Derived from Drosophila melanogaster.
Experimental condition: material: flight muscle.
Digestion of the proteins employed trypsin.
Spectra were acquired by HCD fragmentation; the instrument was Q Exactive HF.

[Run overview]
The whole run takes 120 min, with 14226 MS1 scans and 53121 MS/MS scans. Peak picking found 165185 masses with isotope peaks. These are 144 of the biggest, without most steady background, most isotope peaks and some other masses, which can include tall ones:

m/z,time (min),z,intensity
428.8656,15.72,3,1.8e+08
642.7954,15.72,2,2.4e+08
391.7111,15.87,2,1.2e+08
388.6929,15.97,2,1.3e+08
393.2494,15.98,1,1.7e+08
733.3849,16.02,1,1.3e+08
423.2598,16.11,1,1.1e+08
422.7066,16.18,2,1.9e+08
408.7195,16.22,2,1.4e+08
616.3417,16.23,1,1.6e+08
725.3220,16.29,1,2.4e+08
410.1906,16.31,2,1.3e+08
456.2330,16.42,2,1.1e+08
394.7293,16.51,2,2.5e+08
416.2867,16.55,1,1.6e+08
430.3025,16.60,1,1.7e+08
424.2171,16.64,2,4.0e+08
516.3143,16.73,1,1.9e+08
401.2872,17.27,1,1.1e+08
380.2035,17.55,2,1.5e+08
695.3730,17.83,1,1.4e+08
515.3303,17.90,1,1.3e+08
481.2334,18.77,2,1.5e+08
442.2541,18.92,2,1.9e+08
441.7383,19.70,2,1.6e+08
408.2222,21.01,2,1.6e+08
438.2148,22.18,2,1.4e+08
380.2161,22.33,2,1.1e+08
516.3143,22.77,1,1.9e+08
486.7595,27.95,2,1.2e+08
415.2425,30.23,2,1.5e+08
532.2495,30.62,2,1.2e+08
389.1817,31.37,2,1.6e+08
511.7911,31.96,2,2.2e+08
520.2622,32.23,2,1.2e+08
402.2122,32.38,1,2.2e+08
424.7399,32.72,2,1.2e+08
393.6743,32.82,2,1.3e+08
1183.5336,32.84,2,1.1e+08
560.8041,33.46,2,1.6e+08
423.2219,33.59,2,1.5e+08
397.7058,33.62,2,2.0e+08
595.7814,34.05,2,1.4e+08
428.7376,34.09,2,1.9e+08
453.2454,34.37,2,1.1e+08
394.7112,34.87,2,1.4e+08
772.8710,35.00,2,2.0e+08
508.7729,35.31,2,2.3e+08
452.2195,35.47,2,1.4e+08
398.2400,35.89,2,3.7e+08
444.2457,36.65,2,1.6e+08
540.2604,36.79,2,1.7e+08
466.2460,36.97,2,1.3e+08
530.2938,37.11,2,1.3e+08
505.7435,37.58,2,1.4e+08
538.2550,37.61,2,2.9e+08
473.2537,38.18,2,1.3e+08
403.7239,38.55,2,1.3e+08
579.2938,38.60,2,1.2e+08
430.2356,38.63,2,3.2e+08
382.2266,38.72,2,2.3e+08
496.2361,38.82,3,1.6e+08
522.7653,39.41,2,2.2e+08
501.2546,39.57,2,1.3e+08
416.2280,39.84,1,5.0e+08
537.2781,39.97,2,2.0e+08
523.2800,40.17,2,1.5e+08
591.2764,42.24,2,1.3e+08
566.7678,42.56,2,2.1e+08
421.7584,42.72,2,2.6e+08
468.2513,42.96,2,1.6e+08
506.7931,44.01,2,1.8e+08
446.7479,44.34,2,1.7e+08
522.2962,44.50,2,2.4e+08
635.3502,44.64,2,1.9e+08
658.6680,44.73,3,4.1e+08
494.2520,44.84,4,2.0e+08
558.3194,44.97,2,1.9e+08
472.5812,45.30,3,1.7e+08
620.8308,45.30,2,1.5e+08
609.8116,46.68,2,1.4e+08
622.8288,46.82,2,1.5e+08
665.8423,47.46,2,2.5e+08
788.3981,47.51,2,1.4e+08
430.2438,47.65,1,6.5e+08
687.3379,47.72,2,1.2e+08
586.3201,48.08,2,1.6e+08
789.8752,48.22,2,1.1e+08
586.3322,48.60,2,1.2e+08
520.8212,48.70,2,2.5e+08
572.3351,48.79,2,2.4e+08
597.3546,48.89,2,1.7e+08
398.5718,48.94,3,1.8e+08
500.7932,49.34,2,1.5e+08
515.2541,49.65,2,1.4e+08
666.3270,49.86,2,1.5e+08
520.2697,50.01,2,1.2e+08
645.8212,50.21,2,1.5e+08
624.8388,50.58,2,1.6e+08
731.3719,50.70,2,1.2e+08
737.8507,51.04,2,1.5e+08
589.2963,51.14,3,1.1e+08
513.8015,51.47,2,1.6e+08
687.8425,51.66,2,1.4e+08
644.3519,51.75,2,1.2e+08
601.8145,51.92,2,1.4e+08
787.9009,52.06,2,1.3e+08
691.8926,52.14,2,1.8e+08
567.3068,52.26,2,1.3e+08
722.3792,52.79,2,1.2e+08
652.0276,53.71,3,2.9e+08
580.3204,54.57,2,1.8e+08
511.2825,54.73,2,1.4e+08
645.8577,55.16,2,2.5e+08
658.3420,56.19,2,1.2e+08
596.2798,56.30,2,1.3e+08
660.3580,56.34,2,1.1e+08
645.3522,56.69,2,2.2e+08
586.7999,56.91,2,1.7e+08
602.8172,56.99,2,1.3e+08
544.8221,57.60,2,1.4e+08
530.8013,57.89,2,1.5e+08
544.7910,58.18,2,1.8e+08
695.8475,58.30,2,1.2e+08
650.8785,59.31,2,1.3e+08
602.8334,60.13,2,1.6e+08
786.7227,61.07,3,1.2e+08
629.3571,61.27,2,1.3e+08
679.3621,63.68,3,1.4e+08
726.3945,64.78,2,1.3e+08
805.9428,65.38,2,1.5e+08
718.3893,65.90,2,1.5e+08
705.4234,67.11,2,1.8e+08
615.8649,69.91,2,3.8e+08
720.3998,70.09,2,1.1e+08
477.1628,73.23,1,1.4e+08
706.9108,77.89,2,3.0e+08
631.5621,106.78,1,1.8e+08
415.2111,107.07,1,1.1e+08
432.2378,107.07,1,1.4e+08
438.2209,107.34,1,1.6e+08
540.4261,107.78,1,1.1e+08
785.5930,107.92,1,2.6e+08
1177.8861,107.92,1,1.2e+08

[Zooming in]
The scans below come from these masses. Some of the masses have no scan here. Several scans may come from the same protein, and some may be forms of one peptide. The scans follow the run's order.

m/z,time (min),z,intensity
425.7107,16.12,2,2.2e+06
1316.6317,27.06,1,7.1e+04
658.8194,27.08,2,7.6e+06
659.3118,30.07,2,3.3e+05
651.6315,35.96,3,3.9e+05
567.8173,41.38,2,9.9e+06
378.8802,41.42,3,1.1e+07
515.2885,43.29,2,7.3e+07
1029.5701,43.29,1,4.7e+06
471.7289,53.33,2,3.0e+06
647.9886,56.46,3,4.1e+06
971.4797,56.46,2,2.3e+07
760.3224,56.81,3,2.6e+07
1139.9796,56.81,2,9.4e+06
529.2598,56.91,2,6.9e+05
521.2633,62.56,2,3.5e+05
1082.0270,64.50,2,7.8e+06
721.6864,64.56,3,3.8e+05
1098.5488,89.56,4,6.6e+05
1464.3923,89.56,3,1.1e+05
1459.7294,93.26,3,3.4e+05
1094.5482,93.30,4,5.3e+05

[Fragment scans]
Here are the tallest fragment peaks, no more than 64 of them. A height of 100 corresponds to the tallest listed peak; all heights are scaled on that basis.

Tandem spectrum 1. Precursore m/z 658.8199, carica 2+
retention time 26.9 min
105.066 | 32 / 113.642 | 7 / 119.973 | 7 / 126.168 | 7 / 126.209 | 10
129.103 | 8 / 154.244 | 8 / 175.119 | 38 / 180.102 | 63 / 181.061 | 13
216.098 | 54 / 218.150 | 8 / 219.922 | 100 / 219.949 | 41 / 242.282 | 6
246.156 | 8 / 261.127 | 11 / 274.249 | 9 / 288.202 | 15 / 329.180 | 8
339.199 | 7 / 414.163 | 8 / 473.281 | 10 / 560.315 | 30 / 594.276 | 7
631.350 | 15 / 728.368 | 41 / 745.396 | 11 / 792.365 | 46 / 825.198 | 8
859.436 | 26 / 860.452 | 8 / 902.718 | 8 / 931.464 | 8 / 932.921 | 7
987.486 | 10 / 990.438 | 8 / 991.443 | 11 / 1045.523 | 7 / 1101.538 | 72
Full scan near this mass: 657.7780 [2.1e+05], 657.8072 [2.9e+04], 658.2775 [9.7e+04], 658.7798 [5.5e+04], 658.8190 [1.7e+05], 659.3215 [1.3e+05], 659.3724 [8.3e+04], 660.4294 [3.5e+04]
Top candidate: SQGGGANNASNLAR [confident, 99%]
Protein: Mitochondrial-processing peptidase subunit beta (UQCR-C1, Q9VFF0)
Marked peaks: 1101.538 [y(12)], 216.098 [b(2)], 728.368 [y(7)-NH3], 175.119 [y(1)], 560.315 [y(5)], 859.436 [y(8)], 631.350 [y(6)], 745.396 [y(7)], 473.281 [y(4)], 987.486 [y(10)], 246.156 [y(2)]

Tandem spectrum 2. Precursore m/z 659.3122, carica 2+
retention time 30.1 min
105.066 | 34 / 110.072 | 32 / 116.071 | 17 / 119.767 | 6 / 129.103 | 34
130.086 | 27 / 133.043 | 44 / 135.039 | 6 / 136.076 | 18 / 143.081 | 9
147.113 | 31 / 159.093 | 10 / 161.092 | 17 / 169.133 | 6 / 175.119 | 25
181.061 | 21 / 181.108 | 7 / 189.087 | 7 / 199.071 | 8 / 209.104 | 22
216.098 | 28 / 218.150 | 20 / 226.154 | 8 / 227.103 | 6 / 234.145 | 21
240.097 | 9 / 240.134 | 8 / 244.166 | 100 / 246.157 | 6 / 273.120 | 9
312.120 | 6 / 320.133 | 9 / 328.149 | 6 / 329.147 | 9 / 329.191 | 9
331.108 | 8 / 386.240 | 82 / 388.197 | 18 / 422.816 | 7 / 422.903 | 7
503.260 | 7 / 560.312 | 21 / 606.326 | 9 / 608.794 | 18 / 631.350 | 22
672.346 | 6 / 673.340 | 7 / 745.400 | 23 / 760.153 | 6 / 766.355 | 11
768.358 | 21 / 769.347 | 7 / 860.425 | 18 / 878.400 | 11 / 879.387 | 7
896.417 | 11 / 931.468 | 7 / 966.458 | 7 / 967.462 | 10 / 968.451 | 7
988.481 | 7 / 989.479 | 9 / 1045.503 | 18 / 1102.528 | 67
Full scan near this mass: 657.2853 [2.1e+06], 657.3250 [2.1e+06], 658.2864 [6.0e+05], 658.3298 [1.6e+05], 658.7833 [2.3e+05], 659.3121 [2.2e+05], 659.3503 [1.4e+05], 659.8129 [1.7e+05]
Compared with scan 1, the neutral mass is about 0.98 Da heavier. Recurring here: that scan's b(2), y(1), y(2), y(5), y(6) and y(7). Moved by the same mass: scan 1's y(8) to 860.425, y(10) to 988.481, y(12) to 1102.528.
Top candidate: SQGGGAN[+0.9840]NASNLAR [fairly confident, 95%]
Protein: Mitochondrial-processing peptidase subunit beta (UQCR-C1, Q9VFF0)
Marked peaks: 1102.528 [y(12)], 216.098 [b(2)], 175.119 [y(1)], 745.400 [y(7)], 631.350 [y(6)], 560.312 [y(5)], 1045.503 [y(11)], 860.425 [y(8)], 273.120 [b(3)], 199.071 [b(2)-NH3], 988.481 [y(10)], 931.468 [y(9)], 246.157 [y(2)]

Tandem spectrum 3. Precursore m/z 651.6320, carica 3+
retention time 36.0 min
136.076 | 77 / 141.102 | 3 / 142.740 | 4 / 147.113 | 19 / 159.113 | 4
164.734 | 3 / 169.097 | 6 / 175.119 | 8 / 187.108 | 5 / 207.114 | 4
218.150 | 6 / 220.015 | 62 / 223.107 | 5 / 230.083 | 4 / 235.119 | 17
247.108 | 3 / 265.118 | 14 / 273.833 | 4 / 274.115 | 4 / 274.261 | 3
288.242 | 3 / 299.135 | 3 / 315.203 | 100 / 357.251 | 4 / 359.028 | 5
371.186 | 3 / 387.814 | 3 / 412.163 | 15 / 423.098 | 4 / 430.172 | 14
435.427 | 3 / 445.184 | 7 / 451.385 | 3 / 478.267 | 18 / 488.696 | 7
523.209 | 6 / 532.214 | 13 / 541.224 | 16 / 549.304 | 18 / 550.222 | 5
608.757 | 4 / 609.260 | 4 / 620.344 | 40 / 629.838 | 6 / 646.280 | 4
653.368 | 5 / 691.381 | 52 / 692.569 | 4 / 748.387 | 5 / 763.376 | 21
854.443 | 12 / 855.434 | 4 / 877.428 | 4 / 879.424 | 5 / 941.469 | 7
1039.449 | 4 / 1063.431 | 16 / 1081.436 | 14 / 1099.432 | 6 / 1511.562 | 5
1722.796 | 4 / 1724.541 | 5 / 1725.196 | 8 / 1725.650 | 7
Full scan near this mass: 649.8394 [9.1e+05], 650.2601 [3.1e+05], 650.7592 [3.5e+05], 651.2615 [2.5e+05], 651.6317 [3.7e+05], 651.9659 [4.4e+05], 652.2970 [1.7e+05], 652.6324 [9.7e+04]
Top candidate: EYHPHSSSSSYAAAYPAK [confident, 99%]
Protein: QKR58E-1 (qkr58E-1, O44435)
Marked peaks: 315.203 [y(3)], 136.076 [imm. Y], 691.381 [y(7)], 620.344 [y(6)], 147.113 [y(1)], 478.267 [y(4)], 549.304 [y(5)], 235.119 [internal-HP], 541.224 [b(10)-H2O^2], 412.163 [b(3)-H2O], 1081.436 [b(10)-H2O], 430.172 [b(3)], 265.118 [a(2)], 854.443 [y(8)], 941.469 [y(9)], 218.150 [y(2)], 169.097 [internal-PA], 550.222 [b(10)^2], 646.280 [b(5)-H2O], 141.102 [internal-PA-CO]

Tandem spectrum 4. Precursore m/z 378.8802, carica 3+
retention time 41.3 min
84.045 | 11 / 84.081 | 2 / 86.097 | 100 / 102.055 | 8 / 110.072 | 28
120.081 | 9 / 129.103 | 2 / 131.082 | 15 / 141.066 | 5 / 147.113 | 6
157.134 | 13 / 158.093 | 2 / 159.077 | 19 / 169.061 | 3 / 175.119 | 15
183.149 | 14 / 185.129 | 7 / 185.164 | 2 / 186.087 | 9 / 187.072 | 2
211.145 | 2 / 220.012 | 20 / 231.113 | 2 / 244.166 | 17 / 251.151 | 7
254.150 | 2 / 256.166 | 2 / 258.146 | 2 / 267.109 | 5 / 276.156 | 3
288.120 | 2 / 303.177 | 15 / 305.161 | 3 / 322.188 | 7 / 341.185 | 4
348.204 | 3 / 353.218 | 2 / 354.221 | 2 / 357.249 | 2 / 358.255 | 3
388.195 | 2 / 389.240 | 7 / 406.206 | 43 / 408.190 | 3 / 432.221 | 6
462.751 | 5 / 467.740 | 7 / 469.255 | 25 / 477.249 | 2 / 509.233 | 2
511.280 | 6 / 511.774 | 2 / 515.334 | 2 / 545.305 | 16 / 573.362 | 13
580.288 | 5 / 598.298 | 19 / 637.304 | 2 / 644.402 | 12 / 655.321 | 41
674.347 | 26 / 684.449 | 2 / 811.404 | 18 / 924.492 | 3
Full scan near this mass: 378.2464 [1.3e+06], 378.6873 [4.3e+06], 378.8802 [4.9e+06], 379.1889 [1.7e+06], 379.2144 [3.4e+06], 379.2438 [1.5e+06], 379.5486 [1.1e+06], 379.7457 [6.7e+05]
Top candidate: IPLHELEQR [confident, 99%]
Protein: Mitochondrial-processing peptidase subunit beta (UQCR-C1, Q9VFF0)
Marked peaks: 86.097 [imm. L/I], 406.206 [y(6)^2], 110.072 [imm. H], 674.347 [y(5)], 811.404 [y(6)], 545.305 [y(4)], 175.119 [y(1)], 303.177 [y(2)], 183.149 [a(2)], 84.045 [imm. E-H2O], 102.055 [imm. E], 251.151 [internal-LH], 511.280 [y(8)^2], 432.221 [y(3)], 462.751 [y(7)^2], 267.109 [internal-HE], 341.185 [y(8)^3], 348.204 [internal-PLH], 924.492 [y(7)], 158.093 [y(1)-NH3], 211.145 [b(2)], 509.233 [internal-HELE], 477.249 [internal-PLHE]

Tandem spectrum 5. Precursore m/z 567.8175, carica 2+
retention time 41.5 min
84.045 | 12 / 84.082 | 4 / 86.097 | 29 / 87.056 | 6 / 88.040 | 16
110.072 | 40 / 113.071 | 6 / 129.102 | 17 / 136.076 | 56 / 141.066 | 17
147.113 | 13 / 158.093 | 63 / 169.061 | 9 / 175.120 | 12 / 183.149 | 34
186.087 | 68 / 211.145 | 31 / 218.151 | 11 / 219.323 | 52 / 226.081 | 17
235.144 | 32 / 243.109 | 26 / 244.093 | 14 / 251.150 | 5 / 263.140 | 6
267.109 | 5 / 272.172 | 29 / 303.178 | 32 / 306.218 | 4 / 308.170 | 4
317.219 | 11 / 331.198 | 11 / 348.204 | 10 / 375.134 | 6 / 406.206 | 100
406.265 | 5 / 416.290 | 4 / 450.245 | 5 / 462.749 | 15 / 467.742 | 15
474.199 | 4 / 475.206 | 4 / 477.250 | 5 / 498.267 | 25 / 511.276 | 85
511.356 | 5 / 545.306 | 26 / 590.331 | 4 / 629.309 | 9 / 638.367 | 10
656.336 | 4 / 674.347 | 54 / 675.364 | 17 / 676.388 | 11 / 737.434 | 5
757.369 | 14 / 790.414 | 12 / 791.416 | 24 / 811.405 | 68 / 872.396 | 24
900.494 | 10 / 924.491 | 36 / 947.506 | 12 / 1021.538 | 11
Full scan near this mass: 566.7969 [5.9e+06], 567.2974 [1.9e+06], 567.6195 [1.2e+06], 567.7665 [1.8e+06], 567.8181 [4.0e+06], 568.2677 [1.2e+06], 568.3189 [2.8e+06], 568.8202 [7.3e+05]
Same neutral mass as scan 4, in a different charge state and at about the same time. Shared peaks include scan 4's y(2), y(4), y(5), y(6), y(6)^2, y(7), y(7)^2 and y(8)^2.
Top candidate: IPLHELEQR [confident, 99%]
Protein: Mitochondrial-processing peptidase subunit beta (UQCR-C1, Q9VFF0)
Marked peaks: 406.206 [y(6)^2], 511.276 [y(8)^2], 811.405 [y(6)], 158.093 [y(1)-NH3], 674.347 [y(5)], 110.072 [imm. H], 924.491 [y(7)], 183.149 [a(2)], 303.178 [y(2)], 211.145 [b(2)], 86.097 [imm. L/I], 545.306 [y(4)], 462.749 [y(7)^2], 84.045 [imm. E-H2O], 175.120 [y(1)], 1021.538 [y(8)], 348.204 [internal-PLH], 251.150 [internal-LH], 267.109 [internal-HE], 590.331 [b(5)], 306.218 [b(3)-H2O], 656.336 [y(5)-H2O]
Probable co-eluting peptide: NAGVDGAMVVAK (2+, m/z 566.30): 147.113 [y(1)], 186.087 [b(2)], 218.151 [y(2)], 243.109 [b(3)], 317.219 [y(3)], 416.290 [y(4)], 790.414 [y(8)]

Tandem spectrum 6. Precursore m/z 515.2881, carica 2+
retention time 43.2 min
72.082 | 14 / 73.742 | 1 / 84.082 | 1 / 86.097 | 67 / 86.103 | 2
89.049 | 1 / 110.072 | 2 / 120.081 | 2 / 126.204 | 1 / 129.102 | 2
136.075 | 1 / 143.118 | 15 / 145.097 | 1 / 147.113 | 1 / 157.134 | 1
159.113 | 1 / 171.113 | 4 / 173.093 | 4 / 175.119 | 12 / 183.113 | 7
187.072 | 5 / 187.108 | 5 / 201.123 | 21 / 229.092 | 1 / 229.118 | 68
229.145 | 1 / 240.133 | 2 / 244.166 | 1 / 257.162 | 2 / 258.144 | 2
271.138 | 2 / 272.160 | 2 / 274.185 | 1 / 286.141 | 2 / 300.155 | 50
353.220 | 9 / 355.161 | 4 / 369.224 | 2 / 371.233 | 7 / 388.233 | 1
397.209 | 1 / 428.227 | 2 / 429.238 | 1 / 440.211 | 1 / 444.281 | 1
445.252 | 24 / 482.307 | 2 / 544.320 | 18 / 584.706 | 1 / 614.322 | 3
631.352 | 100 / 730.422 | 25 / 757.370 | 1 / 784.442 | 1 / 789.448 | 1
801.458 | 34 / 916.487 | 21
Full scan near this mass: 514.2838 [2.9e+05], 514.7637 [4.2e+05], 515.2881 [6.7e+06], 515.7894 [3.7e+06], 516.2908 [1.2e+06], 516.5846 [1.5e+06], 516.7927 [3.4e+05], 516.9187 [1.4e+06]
Top candidate: IDAVSVGNVR [confident, 99%]
Protein: Mitochondrial-processing peptidase subunit beta (UQCR-C1, Q9VFF0)
Marked peaks: 631.352 [y(6)], 229.118 [b(2)], 86.097 [imm. L/I], 300.155 [b(3)], 801.458 [y(8)], 730.422 [y(7)], 445.252 [y(4)], 916.487 [y(9)], 201.123 [a(2)], 544.320 [y(5)], 143.118 [internal-AV-CO], 72.082 [imm. V], 175.119 [y(1)], 187.108 [internal-VS], 187.072 [internal-DA], 171.113 [internal-AV], 614.322 [y(6)-NH3], 272.160 [a(3)], 286.141 [internal-DAV], 240.133 [internal-AVS-H2O], 258.144 [internal-AVS], 271.138 [internal-VGN], 428.227 [y(4)-NH3], 257.162 [y(2)-NH3], 274.185 [y(2)], 159.113 [internal-VS-CO], 388.233 [y(3)]

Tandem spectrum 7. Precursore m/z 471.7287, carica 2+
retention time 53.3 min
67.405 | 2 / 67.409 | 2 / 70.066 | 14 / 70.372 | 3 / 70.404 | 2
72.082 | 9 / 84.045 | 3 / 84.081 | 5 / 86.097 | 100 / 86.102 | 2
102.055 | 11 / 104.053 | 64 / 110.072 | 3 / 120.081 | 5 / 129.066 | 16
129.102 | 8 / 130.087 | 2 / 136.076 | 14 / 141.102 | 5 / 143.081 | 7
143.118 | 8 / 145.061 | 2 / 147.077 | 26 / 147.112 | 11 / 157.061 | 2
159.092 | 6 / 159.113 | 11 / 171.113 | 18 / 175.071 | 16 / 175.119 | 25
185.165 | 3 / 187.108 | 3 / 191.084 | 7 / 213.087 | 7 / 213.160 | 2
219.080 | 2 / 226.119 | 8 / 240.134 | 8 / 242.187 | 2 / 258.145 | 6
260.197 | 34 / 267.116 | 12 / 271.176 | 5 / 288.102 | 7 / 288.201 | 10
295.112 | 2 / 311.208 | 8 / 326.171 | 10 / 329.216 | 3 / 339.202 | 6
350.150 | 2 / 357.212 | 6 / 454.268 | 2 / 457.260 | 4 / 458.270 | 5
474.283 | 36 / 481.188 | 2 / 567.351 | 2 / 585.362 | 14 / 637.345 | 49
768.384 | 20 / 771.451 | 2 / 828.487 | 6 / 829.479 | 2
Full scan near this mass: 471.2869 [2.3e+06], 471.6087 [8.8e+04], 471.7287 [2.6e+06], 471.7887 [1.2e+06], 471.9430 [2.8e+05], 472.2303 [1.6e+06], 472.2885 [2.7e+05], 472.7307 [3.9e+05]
Top candidate: SSMYWLR [confident, 99%]
Protein: Mitochondrial-processing peptidase subunit beta (UQCR-C1, Q9VFF0)
Marked peaks: 86.097 [imm. L/I], 104.053 [imm. M], 637.345 [y(4)], 474.283 [y(3)], 147.077 [a(2)], 175.119 [y(1)], 768.384 [y(5)], 175.071 [b(2)], 136.076 [imm. Y], 267.116 [internal-MY-CO], 288.201 [y(2)], 288.102 [b(3)-H2O], 191.084 [internal-SM-CO], 159.092 [imm. W], 271.176 [y(2)-NH3], 457.260 [y(3)-NH3], 295.112 [internal-MY], 481.188 [internal-MYW], 350.150 [internal-YW], 219.080 [internal-SM], 157.061 [b(2)-H2O]

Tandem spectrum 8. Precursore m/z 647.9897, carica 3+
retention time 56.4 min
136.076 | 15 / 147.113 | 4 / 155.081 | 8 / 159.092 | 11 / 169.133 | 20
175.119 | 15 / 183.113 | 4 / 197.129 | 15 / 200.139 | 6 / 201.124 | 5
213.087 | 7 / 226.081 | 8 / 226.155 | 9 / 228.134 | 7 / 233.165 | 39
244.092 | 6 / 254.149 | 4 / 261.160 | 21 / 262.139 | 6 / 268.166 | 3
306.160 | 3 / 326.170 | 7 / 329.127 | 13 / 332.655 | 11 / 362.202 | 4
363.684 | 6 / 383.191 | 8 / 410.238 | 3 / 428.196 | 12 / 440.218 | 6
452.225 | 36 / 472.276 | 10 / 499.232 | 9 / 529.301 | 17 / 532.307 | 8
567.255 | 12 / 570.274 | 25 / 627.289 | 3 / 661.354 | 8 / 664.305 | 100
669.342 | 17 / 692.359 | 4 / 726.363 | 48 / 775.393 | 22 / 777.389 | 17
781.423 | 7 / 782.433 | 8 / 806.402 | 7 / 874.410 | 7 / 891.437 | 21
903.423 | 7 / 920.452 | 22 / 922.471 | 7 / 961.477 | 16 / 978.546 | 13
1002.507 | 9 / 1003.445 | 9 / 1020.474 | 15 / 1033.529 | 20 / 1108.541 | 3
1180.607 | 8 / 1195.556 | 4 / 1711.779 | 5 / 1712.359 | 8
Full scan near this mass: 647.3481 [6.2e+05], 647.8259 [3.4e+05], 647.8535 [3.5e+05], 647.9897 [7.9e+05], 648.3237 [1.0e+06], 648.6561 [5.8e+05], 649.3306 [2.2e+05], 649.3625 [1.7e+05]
Top candidate: C[+57.0215]PAVAAVGPVENLPDYNR [confident, 99%]
Protein: Mitochondrial-processing peptidase subunit beta (UQCR-C1, Q9VFF0)
Marked peaks: 664.305 [y(5)], 726.363 [b(8)], 452.225 [y(3)], 570.274 [b(6)], 891.437 [y(7)], 169.133 [internal-PV-CO], 1033.529 [b(11)-H2O], 777.389 [y(6)], 669.342 [b(7)], 136.076 [imm. Y], 1020.474 [y(8)], 197.129 [internal-PV], 175.119 [y(1)], 329.127 [b(3)], 428.196 [b(4)], 567.255 [y(4)], 332.655 [y(5)^2], 1003.445 [y(8)-NH3], 499.232 [b(5)], 226.081 [internal-EN-H2O], 155.081 [internal-GP], 383.191 [internal-GPVE], 326.170 [internal-PVE], 874.410 [y(7)-NH3], 922.471 [b(10)], 228.134 [internal-NL], 213.087 [internal-PD], 200.139 [internal-NL-CO], 244.092 [internal-EN], 254.149 [internal-VGP], 268.166 [internal-PAV], 410.238 [internal-PAVAA]
Probable co-eluting peptide: IFINNYGPLDK (2+, m/z 647.35): 147.113 [y(1)], 261.160 [b(2)], 262.139 [y(2)], 472.276 [y(4)], 529.301 [y(5)], 692.359 [y(6)], 806.402 [y(7)], 920.452 [y(8)], 1180.607 [y(10)]

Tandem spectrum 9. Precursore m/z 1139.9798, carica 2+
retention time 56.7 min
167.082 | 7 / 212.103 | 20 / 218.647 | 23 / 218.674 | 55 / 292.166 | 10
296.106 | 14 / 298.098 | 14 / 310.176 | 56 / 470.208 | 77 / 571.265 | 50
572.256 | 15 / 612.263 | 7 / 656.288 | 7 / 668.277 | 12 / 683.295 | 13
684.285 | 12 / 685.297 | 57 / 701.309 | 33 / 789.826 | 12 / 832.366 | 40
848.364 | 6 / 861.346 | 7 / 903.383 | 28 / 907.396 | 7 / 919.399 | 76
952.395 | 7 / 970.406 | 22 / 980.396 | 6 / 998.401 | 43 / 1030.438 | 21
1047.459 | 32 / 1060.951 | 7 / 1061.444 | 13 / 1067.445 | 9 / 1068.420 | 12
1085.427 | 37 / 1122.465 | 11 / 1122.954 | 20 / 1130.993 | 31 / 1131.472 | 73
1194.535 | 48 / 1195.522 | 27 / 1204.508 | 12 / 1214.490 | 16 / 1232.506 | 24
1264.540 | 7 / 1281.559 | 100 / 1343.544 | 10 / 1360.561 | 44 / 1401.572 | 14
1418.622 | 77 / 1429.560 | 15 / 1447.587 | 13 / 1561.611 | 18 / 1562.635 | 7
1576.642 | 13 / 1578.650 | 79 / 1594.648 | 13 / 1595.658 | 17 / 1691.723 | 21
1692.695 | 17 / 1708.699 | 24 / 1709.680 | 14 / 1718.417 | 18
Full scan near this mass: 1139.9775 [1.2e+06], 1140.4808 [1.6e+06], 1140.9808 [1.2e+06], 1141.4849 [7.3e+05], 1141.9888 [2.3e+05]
Top candidate: ASAEDNLC[+57.0215]HSFQSFNTC[+57.0215]YK [confident, 99%]
Protein: Mitochondrial-processing peptidase subunit beta (UQCR-C1, Q9VFF0)
Marked peaks: 1281.559 [y(10)], 1578.650 [y(12)], 470.208 [y(3)], 1418.622 [y(11)], 919.399 [y(7)], 1131.472 [p-NH3^2], 685.297 [y(5)], 310.176 [y(2)], 571.265 [y(4)], 1194.535 [y(9)], 1360.561 [b(12)], 998.401 [b(9)], 832.366 [y(6)], 1085.427 [b(10)], 701.309 [b(7)], 1047.459 [y(8)], 1130.993 [p-H2O^2], 903.383 [y(14)^2], 1708.699 [b(15)], 1232.506 [b(11)], 970.406 [a(9)], 1691.723 [y(13)], 1030.438 [y(8)-NH3], 212.103 [b(3)-H2O], 1561.611 [y(12)-NH3], 1595.658 [b(14)+i], 1214.490 [b(11)-H2O], 1429.560 [b(13)-H2O], 298.098 [internal-C[+57.0215]H], 1401.572 [y(11)-NH3], 1061.444 [y(17)^2+i], 1576.642 [b(14)-H2O], 1594.648 [b(14)], 1447.587 [b(13)], 683.295 [b(7)-H2O], 1204.508 [a(11)], 684.285 [b(7)-NH3], 668.277 [y(5)-NH3], 789.826 [y(12)^2], 1068.420 [b(10)-NH3], 292.166 [y(2)-H2O], 1343.544 [b(12)-NH3], 1060.951 [y(17)^2], 1264.540 [y(10)-NH3], 952.395 [y(15)-NH3^2], 861.346 [b(8)], 980.396 [b(9)-H2O]

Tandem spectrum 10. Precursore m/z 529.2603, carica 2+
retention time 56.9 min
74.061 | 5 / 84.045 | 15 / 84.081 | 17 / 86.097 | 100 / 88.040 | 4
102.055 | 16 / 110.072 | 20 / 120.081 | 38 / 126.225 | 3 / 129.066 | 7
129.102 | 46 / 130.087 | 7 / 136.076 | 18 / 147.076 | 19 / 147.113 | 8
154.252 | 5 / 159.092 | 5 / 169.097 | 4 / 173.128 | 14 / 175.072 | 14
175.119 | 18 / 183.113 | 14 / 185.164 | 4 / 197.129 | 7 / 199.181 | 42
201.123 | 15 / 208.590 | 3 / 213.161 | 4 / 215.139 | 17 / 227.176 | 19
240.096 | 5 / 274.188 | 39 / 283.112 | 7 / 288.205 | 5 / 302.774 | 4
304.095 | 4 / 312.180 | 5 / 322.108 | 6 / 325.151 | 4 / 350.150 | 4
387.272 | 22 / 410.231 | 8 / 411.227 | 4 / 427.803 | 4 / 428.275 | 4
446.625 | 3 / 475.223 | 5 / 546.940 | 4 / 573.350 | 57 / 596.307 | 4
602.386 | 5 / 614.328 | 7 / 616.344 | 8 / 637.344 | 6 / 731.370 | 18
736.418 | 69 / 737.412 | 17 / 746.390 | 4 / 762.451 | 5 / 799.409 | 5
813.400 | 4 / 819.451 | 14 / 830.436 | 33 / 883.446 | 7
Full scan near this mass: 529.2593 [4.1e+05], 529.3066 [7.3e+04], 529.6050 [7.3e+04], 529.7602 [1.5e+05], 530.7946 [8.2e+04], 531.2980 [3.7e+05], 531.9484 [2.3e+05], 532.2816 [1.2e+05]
Top candidate: SSM[+15.9949]YWLRV [confident, 99%]
Protein: Mitochondrial-processing peptidase subunit beta (UQCR-C1, Q9VFF0)
Marked peaks: 86.097 [imm. L/I], 736.418 [y(5)], 573.350 [y(4)], 274.188 [y(2)], 387.272 [y(3)], 147.076 [a(2)], 136.076 [imm. Y], 819.451 [y(6)-CH4SO], 175.072 [b(2)], 883.446 [y(6)], 322.108 [b(3)], 159.092 [imm. W], 304.095 [b(3)-H2O]

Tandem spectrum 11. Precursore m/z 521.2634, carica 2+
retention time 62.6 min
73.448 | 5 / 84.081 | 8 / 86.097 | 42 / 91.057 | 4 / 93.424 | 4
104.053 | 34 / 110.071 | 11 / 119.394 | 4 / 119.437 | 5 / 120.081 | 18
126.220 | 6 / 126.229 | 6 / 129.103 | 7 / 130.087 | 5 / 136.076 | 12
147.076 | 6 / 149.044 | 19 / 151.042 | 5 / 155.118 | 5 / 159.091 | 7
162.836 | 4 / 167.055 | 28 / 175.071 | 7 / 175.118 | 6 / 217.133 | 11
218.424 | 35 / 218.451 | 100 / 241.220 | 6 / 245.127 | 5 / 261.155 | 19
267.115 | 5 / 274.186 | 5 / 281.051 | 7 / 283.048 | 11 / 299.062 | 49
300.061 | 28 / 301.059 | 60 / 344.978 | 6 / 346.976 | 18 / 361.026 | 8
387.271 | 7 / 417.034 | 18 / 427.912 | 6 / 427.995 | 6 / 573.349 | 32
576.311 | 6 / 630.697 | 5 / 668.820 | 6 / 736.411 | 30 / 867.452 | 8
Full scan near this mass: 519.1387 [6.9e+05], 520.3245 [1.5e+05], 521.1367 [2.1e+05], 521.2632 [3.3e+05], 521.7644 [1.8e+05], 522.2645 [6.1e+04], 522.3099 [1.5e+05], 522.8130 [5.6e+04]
Relative to scan 10, the neutral mass is about 15.99 Da lighter. The peaks in common include that scan's b(2), y(2), y(3), y(4) and y(5). Shifted by that mass: that scan's y(6) to 867.452.
Top candidate: SSMYWLRV [confident, 99%]
Protein: Mitochondrial-processing peptidase subunit beta (UQCR-C1, Q9VFF0)
Marked peaks: 86.097 [imm. L/I], 104.053 [imm. M], 573.349 [y(4)], 736.411 [y(5)], 136.076 [imm. Y], 867.452 [y(6)], 175.071 [b(2)], 387.271 [y(3)], 159.091 [imm. W], 147.076 [a(2)], 274.186 [y(2)]

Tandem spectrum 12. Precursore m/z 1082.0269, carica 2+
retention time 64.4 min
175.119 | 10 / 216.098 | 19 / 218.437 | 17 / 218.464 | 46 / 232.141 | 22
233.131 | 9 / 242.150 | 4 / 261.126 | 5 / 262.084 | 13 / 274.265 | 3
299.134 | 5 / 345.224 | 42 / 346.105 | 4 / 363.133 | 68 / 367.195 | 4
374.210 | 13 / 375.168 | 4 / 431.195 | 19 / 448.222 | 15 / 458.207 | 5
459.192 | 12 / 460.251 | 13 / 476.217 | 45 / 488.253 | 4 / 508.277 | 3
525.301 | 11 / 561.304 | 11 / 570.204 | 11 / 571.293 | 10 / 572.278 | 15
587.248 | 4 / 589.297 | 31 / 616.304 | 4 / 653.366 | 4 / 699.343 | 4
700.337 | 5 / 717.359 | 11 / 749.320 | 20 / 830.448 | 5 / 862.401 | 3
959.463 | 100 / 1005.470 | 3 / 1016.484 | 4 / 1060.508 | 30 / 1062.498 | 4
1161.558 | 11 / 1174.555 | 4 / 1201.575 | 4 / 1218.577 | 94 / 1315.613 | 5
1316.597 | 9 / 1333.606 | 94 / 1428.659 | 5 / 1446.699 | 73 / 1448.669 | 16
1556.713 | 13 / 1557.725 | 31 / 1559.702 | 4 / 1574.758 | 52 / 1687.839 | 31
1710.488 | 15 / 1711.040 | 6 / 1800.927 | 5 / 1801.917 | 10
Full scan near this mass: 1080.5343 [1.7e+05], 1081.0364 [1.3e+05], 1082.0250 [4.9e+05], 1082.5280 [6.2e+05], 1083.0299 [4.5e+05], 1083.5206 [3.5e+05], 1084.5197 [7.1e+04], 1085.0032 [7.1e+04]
Top candidate: TNM[+15.9949]LLQLDGTTPIC[+57.0215]EDIGR [confident, 99%]
Protein: Mitochondrial-processing peptidase subunit beta (UQCR-C1, Q9VFF0)
Marked peaks: 959.463 [y(8)], 1218.577 [y(11)], 1333.606 [y(12)], 1446.699 [y(13)], 363.133 [b(3)], 1574.758 [b(14)], 476.217 [b(4)], 345.224 [y(3)], 589.297 [b(5)], 1687.839 [y(15)], 1557.725 [b(14)-NH3], 1060.508 [y(9)], 232.141 [y(2)], 749.320 [y(6)], 216.098 [b(2)], 448.222 [a(4)], 572.278 [b(5)-NH3], 262.084 [internal-NM[+15.9949]], 460.251 [y(4)], 374.210 [internal-M[+15.9949]LL], 459.192 [b(4)-NH3], 717.359 [b(6)], 1161.558 [y(10)], 561.304 [a(5)], 525.301 [b(5)-CH4SO], 175.119 [y(1)], 571.293 [b(5)-H2O], 1801.917 [y(16)+i], 233.131 [internal-M[+15.9949]L-CO], 700.337 [b(6)-NH3], 299.134 [b(3)-CH4SO], 1800.927 [y(16)], 261.126 [internal-M[+15.9949]L], 458.207 [b(4)-H2O], 830.448 [b(7)], 653.366 [b(6)-CH4SO], 242.150 [internal-LQ], 699.343 [b(6)-H2O], 375.168 [internal-NM[+15.9949]L], 346.105 [b(3)-NH3], 488.253 [internal-NM[+15.9949]LL], 862.401 [y(7)]

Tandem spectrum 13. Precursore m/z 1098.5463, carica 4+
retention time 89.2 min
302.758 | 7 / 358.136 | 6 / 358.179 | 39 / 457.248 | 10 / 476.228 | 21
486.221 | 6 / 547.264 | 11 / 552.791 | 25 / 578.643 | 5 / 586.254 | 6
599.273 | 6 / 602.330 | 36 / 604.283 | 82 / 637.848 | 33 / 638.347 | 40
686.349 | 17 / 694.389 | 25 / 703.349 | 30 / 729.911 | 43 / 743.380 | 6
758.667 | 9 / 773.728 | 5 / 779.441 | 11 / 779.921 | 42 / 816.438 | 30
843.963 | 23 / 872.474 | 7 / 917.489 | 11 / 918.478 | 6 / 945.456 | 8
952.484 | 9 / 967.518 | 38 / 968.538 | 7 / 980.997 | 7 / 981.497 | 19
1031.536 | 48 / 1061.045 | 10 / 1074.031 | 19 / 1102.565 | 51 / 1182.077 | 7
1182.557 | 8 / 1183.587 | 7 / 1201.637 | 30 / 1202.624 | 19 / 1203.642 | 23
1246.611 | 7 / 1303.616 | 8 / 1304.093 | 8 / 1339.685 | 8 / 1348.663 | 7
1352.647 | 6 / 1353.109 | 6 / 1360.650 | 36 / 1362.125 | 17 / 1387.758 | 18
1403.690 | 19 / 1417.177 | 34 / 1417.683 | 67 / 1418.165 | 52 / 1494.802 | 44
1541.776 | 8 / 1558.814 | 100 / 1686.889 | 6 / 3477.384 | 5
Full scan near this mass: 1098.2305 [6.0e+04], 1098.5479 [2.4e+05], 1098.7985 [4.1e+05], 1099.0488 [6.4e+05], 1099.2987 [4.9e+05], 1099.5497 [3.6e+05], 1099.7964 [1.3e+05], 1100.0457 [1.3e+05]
Top candidate: VRDDSLPLAHVAIAVEGC[+57.0215]GWTDQDNIPLM[+15.9949]VANTLVGAWDR [confident, 99%]
Protein: Mitochondrial-processing peptidase subunit beta (UQCR-C1, Q9VFF0)
Marked peaks: 1558.814 [y(14)], 604.283 [y(5)], 1417.683 [b(26)^2+i], 1102.565 [y(10)], 1031.536 [y(9)], 1494.802 [y(14)-CH4SO], 729.911 [b(14)^2], 779.921 [y(14)^2], 638.347 [b(12)^2+i], 358.179 [internal-PLM[+15.9949]], 967.518 [b(9)], 602.330 [b(11)^2], 1360.650 [b(25)^2], 1417.177 [b(26)^2], 637.848 [b(12)^2], 816.438 [y(7)], 703.349 [y(6)], 1201.637 [y(11)], 552.791 [b(10)^2], 694.389 [b(13)^2], 843.963 [b(16)^2], 1203.642 [b(11)], 476.228 [y(3)], 1074.031 [b(20)^2], 1387.758 [b(13)], 686.349 [b(6)], 917.489 [y(8)], 779.441 [b(15)^2], 547.264 [y(4)], 457.248 [internal-PLM[+15.9949]V], 952.484 [b(18)^2], 1303.616 [b(24)^2], 1541.776 [y(14)-NH3], 872.474 [b(17)^2], 980.997 [b(19)^2], 1182.077 [b(22)^2], 1348.663 [y(12)], 1686.889 [b(16)], 358.136 [internal-QDN], 1353.109 [y(24)^2]

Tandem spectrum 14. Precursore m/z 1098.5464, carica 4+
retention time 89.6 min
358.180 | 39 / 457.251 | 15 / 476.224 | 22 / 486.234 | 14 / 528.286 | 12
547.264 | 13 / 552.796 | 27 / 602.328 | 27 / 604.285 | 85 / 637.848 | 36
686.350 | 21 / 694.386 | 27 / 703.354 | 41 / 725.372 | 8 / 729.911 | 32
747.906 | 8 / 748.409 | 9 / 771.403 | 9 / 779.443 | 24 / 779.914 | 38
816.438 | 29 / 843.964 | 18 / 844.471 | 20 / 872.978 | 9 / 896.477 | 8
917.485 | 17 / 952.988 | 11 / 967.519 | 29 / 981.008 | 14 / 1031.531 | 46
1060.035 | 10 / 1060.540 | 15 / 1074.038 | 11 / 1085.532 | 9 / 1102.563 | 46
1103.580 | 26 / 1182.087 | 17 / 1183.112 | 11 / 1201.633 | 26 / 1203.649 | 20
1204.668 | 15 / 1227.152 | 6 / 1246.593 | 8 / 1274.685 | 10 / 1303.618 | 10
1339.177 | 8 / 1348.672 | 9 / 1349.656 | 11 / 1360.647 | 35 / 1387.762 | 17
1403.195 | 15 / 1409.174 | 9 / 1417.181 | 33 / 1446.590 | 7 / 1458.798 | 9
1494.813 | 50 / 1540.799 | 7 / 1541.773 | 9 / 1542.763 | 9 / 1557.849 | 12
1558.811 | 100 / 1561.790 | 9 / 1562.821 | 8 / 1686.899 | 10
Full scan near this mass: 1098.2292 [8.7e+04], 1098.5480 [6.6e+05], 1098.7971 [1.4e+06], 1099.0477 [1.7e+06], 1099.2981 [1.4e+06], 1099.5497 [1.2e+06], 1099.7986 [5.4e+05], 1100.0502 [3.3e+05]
Same precursor as scan 13 and at about the same time. The peaks in common include scan 13's y(7), y(8), y(9), y(10), y(11), y(12), y(14) and y(14)^2.
Top candidate: VRDDSLPLAHVAIAVEGC[+57.0215]GWTDQDNIPLM[+15.9949]VANTLVGAWDR [confident, 99%]
Protein: Mitochondrial-processing peptidase subunit beta (UQCR-C1, Q9VFF0)
Marked peaks: 1558.811 [y(14)], 604.285 [y(5)], 1494.813 [y(14)-CH4SO], 1102.563 [y(10)], 1031.531 [y(9)], 703.354 [y(6)], 358.180 [internal-PLM[+15.9949]], 779.914 [y(14)^2], 637.848 [b(12)^2], 1360.647 [b(25)^2], 1417.181 [b(26)^2], 729.911 [b(14)^2], 816.438 [y(7)], 967.519 [b(9)], 552.796 [b(10)^2], 602.328 [b(11)^2], 694.386 [b(13)^2], 1201.633 [y(11)], 779.443 [b(15)^2], 476.224 [y(3)], 686.350 [b(6)], 844.471 [b(16)^2+i], 1203.649 [b(11)], 843.964 [b(16)^2], 1182.087 [b(22)^2], 1387.762 [b(13)], 917.485 [y(8)], 457.251 [internal-PLM[+15.9949]V], 981.008 [b(19)^2], 486.234 [b(4)], 547.264 [y(4)], 528.286 [internal-PLM[+15.9949]VA], 1074.038 [b(20)^2], 1274.685 [b(12)], 1303.618 [b(24)^2], 1686.899 [b(16)], 748.409 [y(14)-CH4SO^2+i], 1085.532 [y(10)-NH3], 1542.763 [y(14)-NH3+i], 1458.798 [b(14)], 1348.672 [y(12)], 1541.773 [y(14)-NH3], 771.403 [y(14)-NH3^2], 896.477 [b(8)], 747.906 [y(14)-CH4SO^2], 1540.799 [y(14)-H2O]

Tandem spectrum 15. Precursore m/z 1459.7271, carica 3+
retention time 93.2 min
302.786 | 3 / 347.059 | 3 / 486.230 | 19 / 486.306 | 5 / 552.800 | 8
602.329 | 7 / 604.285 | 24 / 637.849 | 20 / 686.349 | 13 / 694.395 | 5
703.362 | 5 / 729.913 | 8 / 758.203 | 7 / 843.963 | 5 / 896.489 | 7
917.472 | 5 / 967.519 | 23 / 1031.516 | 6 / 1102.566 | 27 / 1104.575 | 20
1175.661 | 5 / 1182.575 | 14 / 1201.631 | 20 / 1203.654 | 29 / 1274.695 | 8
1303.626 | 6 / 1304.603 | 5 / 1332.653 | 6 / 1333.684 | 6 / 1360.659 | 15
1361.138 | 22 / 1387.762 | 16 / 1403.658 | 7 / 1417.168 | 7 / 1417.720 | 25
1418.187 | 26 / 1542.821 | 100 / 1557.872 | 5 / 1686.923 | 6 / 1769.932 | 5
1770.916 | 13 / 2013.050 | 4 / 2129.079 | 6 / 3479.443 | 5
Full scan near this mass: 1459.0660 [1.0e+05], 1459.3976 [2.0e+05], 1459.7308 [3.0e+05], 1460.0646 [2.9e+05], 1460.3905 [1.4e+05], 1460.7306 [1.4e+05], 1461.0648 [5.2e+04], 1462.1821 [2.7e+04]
Top candidate: VRDDSLPLAHVAIAVEGC[+57.0215]GWTDQDNIPLMVANTLVGAWDR as its M+2 isotope [fairly confident, 95%]
Protein: Mitochondrial-processing peptidase subunit beta (UQCR-C1, Q9VFF0)
Marked peaks: 1542.821 [y(14)], 1203.654 [b(11)], 1102.566 [y(10)], 604.285 [y(5)], 967.519 [b(9)], 1104.575 [b(10)], 1201.631 [y(11)], 637.849 [b(12)^2], 486.230 [b(4)], 1387.762 [b(13)], 1360.659 [b(25)^2], 686.349 [b(6)], 729.913 [b(14)^2], 1274.695 [b(12)], 552.800 [b(10)^2], 896.489 [b(8)], 602.329 [b(11)^2], 1417.168 [b(26)^2], 2129.079 [b(20)-H2O], 1332.653 [y(12)], 1686.923 [b(16)], 1303.626 [b(24)^2], 1031.516 [y(9)], 1769.932 [y(16)], 843.963 [b(16)^2], 917.472 [y(8)], 1557.872 [b(15)], 703.362 [y(6)], 1175.661 [a(11)], 694.395 [b(13)^2], 2013.050 [y(18)]

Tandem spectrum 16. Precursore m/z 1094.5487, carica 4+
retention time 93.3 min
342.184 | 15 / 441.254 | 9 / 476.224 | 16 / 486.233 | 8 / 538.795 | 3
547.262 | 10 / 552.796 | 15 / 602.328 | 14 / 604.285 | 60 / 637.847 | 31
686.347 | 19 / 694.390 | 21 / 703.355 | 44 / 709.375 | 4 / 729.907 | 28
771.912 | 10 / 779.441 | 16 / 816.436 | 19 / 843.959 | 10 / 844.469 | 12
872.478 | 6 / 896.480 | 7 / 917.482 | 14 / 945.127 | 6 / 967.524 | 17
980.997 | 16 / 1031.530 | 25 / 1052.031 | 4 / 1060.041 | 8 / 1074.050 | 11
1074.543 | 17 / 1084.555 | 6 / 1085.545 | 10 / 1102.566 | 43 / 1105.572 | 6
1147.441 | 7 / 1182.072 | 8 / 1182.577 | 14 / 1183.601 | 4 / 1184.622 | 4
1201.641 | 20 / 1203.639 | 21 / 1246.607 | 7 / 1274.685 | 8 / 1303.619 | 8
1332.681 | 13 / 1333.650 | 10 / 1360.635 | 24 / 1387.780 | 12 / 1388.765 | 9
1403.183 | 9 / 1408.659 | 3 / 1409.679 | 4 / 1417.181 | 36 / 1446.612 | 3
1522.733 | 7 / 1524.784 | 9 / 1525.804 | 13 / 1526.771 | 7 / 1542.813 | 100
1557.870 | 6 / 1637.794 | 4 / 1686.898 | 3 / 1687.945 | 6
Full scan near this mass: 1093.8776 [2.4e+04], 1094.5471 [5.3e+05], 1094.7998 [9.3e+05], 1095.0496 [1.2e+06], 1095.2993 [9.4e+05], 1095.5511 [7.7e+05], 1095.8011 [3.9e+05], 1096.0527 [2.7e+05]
Relative to scan 13, this peptide measures about 15.99 Da lighter. The peaks in common include that scan's y(4), y(5), y(6), y(7), y(8), y(9), y(10) and y(11). Shifted by that mass, divided by the ion's charge: scan 13's y(12) to 1332.681, y(14) to 1542.813, y(14)^2 to 771.912.
Top candidate: VRDDSLPLAHVAIAVEGC[+57.0215]GWTDQDNIPLMVANTLVGAWDR [confident, 99%]
Protein: Mitochondrial-processing peptidase subunit beta (UQCR-C1, Q9VFF0)
Marked peaks: 1542.813 [y(14)], 604.285 [y(5)], 703.355 [y(6)], 1102.566 [y(10)], 1417.181 [b(26)^2], 637.847 [b(12)^2], 729.907 [b(14)^2], 1031.530 [y(9)], 1360.635 [b(25)^2], 1203.639 [b(11)], 694.390 [b(13)^2], 1201.641 [y(11)], 816.436 [y(7)], 686.347 [b(6)], 967.524 [b(9)], 1074.543 [b(20)^2+i], 980.997 [b(19)^2], 476.224 [y(3)], 779.441 [b(15)^2], 552.796 [b(10)^2], 342.184 [internal-PLM], 602.328 [b(11)^2], 917.482 [y(8)], 1182.577 [b(22)^2+i], 1332.681 [y(12)], 1525.804 [y(14)-NH3], 844.469 [b(16)^2+i], 1387.780 [b(13)], 1074.050 [b(20)^2], 843.959 [b(16)^2], 771.912 [y(14)^2], 547.262 [y(4)], 1085.545 [y(10)-NH3], 1524.784 [y(14)-H2O], 441.254 [internal-PLMV], 486.233 [b(4)], 1303.619 [b(24)^2], 1182.072 [b(22)^2], 1274.685 [b(12)], 896.480 [b(8)], 945.127 [b(26)^3], 1557.870 [b(15)], 1084.555 [y(10)-H2O], 872.478 [b(17)^2], 1184.622 [y(11)-NH3], 1408.659 [b(26)-NH3^2], 1686.898 [b(16)]

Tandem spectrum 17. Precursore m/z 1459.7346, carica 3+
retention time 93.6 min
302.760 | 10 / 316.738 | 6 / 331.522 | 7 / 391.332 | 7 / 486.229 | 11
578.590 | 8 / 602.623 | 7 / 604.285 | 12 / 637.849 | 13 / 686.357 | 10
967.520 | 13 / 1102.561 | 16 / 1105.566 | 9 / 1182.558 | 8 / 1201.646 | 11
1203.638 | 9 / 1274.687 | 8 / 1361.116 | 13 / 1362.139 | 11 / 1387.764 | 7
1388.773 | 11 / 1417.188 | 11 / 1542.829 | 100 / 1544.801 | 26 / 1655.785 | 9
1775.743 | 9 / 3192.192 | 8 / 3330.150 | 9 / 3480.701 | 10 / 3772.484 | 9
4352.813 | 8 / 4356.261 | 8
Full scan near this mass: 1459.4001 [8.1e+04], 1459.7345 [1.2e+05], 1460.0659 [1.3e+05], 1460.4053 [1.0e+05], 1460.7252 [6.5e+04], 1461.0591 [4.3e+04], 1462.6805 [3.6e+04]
Top candidate: VRDDSLPLAHVAIAVEGC[+57.0215]GWTDQDNIPLMVANTLVGAWDR as its M+2 isotope [fairly confident, 90%]
Protein: Mitochondrial-processing peptidase subunit beta (UQCR-C1, Q9VFF0)
Marked peaks: 1542.829 [y(14)], 1102.561 [y(10)], 637.849 [b(12)^2], 967.520 [b(9)], 604.285 [y(5)], 1388.773 [b(13)+i], 1201.646 [y(11)], 1417.188 [b(26)^2], 486.229 [b(4)], 686.357 [b(6)], 1203.638 [b(11)], 1274.687 [b(12)], 1387.764 [b(13)]

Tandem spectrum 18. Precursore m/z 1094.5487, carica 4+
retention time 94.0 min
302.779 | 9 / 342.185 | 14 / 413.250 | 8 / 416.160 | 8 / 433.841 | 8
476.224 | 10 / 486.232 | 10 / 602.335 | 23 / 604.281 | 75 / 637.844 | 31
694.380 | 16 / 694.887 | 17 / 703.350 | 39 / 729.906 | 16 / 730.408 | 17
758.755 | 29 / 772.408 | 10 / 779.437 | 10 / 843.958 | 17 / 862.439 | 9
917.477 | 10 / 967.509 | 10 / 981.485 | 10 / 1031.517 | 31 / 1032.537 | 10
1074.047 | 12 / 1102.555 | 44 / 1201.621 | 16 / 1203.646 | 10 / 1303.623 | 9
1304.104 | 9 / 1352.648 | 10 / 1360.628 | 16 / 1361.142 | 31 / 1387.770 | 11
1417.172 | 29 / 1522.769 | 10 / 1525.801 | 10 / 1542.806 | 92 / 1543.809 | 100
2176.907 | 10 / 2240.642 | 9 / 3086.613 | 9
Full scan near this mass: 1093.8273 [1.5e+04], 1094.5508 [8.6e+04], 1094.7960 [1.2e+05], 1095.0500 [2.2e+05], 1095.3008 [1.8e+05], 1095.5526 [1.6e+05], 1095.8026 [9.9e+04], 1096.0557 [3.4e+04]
Same precursor as scan 16. The peaks in common include that scan's y(3), y(5), y(6), y(8), y(9), y(10), y(11) and y(14).
Top candidate: VRDDSLPLAHVAIAVEGC[+57.0215]GWTDQDNIPLMVANTLVGAWDR [fairly confident, 90%]
Protein: Mitochondrial-processing peptidase subunit beta (UQCR-C1, Q9VFF0)
Marked peaks: 1543.809 [y(14)+i], 1542.806 [y(14)], 604.281 [y(5)], 1102.555 [y(10)], 703.350 [y(6)], 637.844 [b(12)^2], 1031.517 [y(9)], 1417.172 [b(26)^2], 602.335 [b(11)^2], 730.408 [b(14)^2+i], 843.958 [b(16)^2], 694.887 [b(13)^2+i], 694.380 [b(13)^2], 1360.628 [b(25)^2], 1201.621 [y(11)], 729.906 [b(14)^2], 342.185 [internal-PLM], 1074.047 [b(20)^2], 1387.770 [b(13)], 779.437 [b(15)^2], 1203.646 [b(11)], 967.509 [b(9)], 1525.801 [y(14)-NH3], 476.224 [y(3)], 917.477 [y(8)], 486.232 [b(4)], 1303.623 [b(24)^2]

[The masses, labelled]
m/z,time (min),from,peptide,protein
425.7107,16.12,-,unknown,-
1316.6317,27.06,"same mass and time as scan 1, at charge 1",SQGGGANNASNLAR,UQCR-C1
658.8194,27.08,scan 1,SQGGGANNASNLAR,UQCR-C1
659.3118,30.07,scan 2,SQGGGAN[+0.9840]NASNLAR,UQCR-C1
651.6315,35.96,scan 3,EYHPHSSSSSYAAAYPAK,qkr58E-1
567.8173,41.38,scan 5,IPLHELEQR,UQCR-C1
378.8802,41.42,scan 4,IPLHELEQR,UQCR-C1
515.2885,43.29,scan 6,IDAVSVGNVR,UQCR-C1
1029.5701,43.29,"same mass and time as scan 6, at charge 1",IDAVSVGNVR,UQCR-C1
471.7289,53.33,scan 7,SSMYWLR,UQCR-C1
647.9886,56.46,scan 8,C[+57.0215]PAVAAVGPVENLPDYNR,UQCR-C1
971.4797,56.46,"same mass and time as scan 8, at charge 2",C[+57.0215]PAVAAVGPVENLPDYNR,UQCR-C1
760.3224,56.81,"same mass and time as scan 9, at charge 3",ASAEDNLC[+57.0215]HSFQSFNTC[+57.0215]YK,UQCR-C1
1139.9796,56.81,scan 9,ASAEDNLC[+57.0215]HSFQSFNTC[+57.0215]YK,UQCR-C1
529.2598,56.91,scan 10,SSM[+15.9949]YWLRV,UQCR-C1
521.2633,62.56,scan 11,SSMYWLRV,UQCR-C1
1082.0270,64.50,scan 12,TNM[+15.9949]LLQLDGTTPIC[+57.0215]EDIGR,UQCR-C1
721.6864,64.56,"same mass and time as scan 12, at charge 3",TNM[+15.9949]LLQLDGTTPIC[+57.0215]EDIGR,UQCR-C1
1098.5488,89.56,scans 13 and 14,VRDDSLPLAHVAIAVEGC[+57.0215]GWTDQDNIPLM[+15.9949]VANTLVGAWDR,UQCR-C1
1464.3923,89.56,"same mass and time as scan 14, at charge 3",VRDDSLPLAHVAIAVEGC[+57.0215]GWTDQDNIPLM[+15.9949]VANTLVGAWDR,UQCR-C1
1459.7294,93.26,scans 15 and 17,VRDDSLPLAHVAIAVEGC[+57.0215]GWTDQDNIPLMVANTLVGAWDR as its M+2 isotope,UQCR-C1
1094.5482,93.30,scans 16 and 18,VRDDSLPLAHVAIAVEGC[+57.0215]GWTDQDNIPLMVANTLVGAWDR,UQCR-C1

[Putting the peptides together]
- Scans 1, 2, 4, 5, 6, 7, 8, 9, 10, 11, 12, 13, 14, 15, 16, 17 and 18: 9 peptides of Mitochondrial-processing peptidase subunit beta (UQCR-C1, Q9VFF0). These scans cover residues 267-339, 387-405, 414-432, 443-460 and 463-470 of its 470 residues.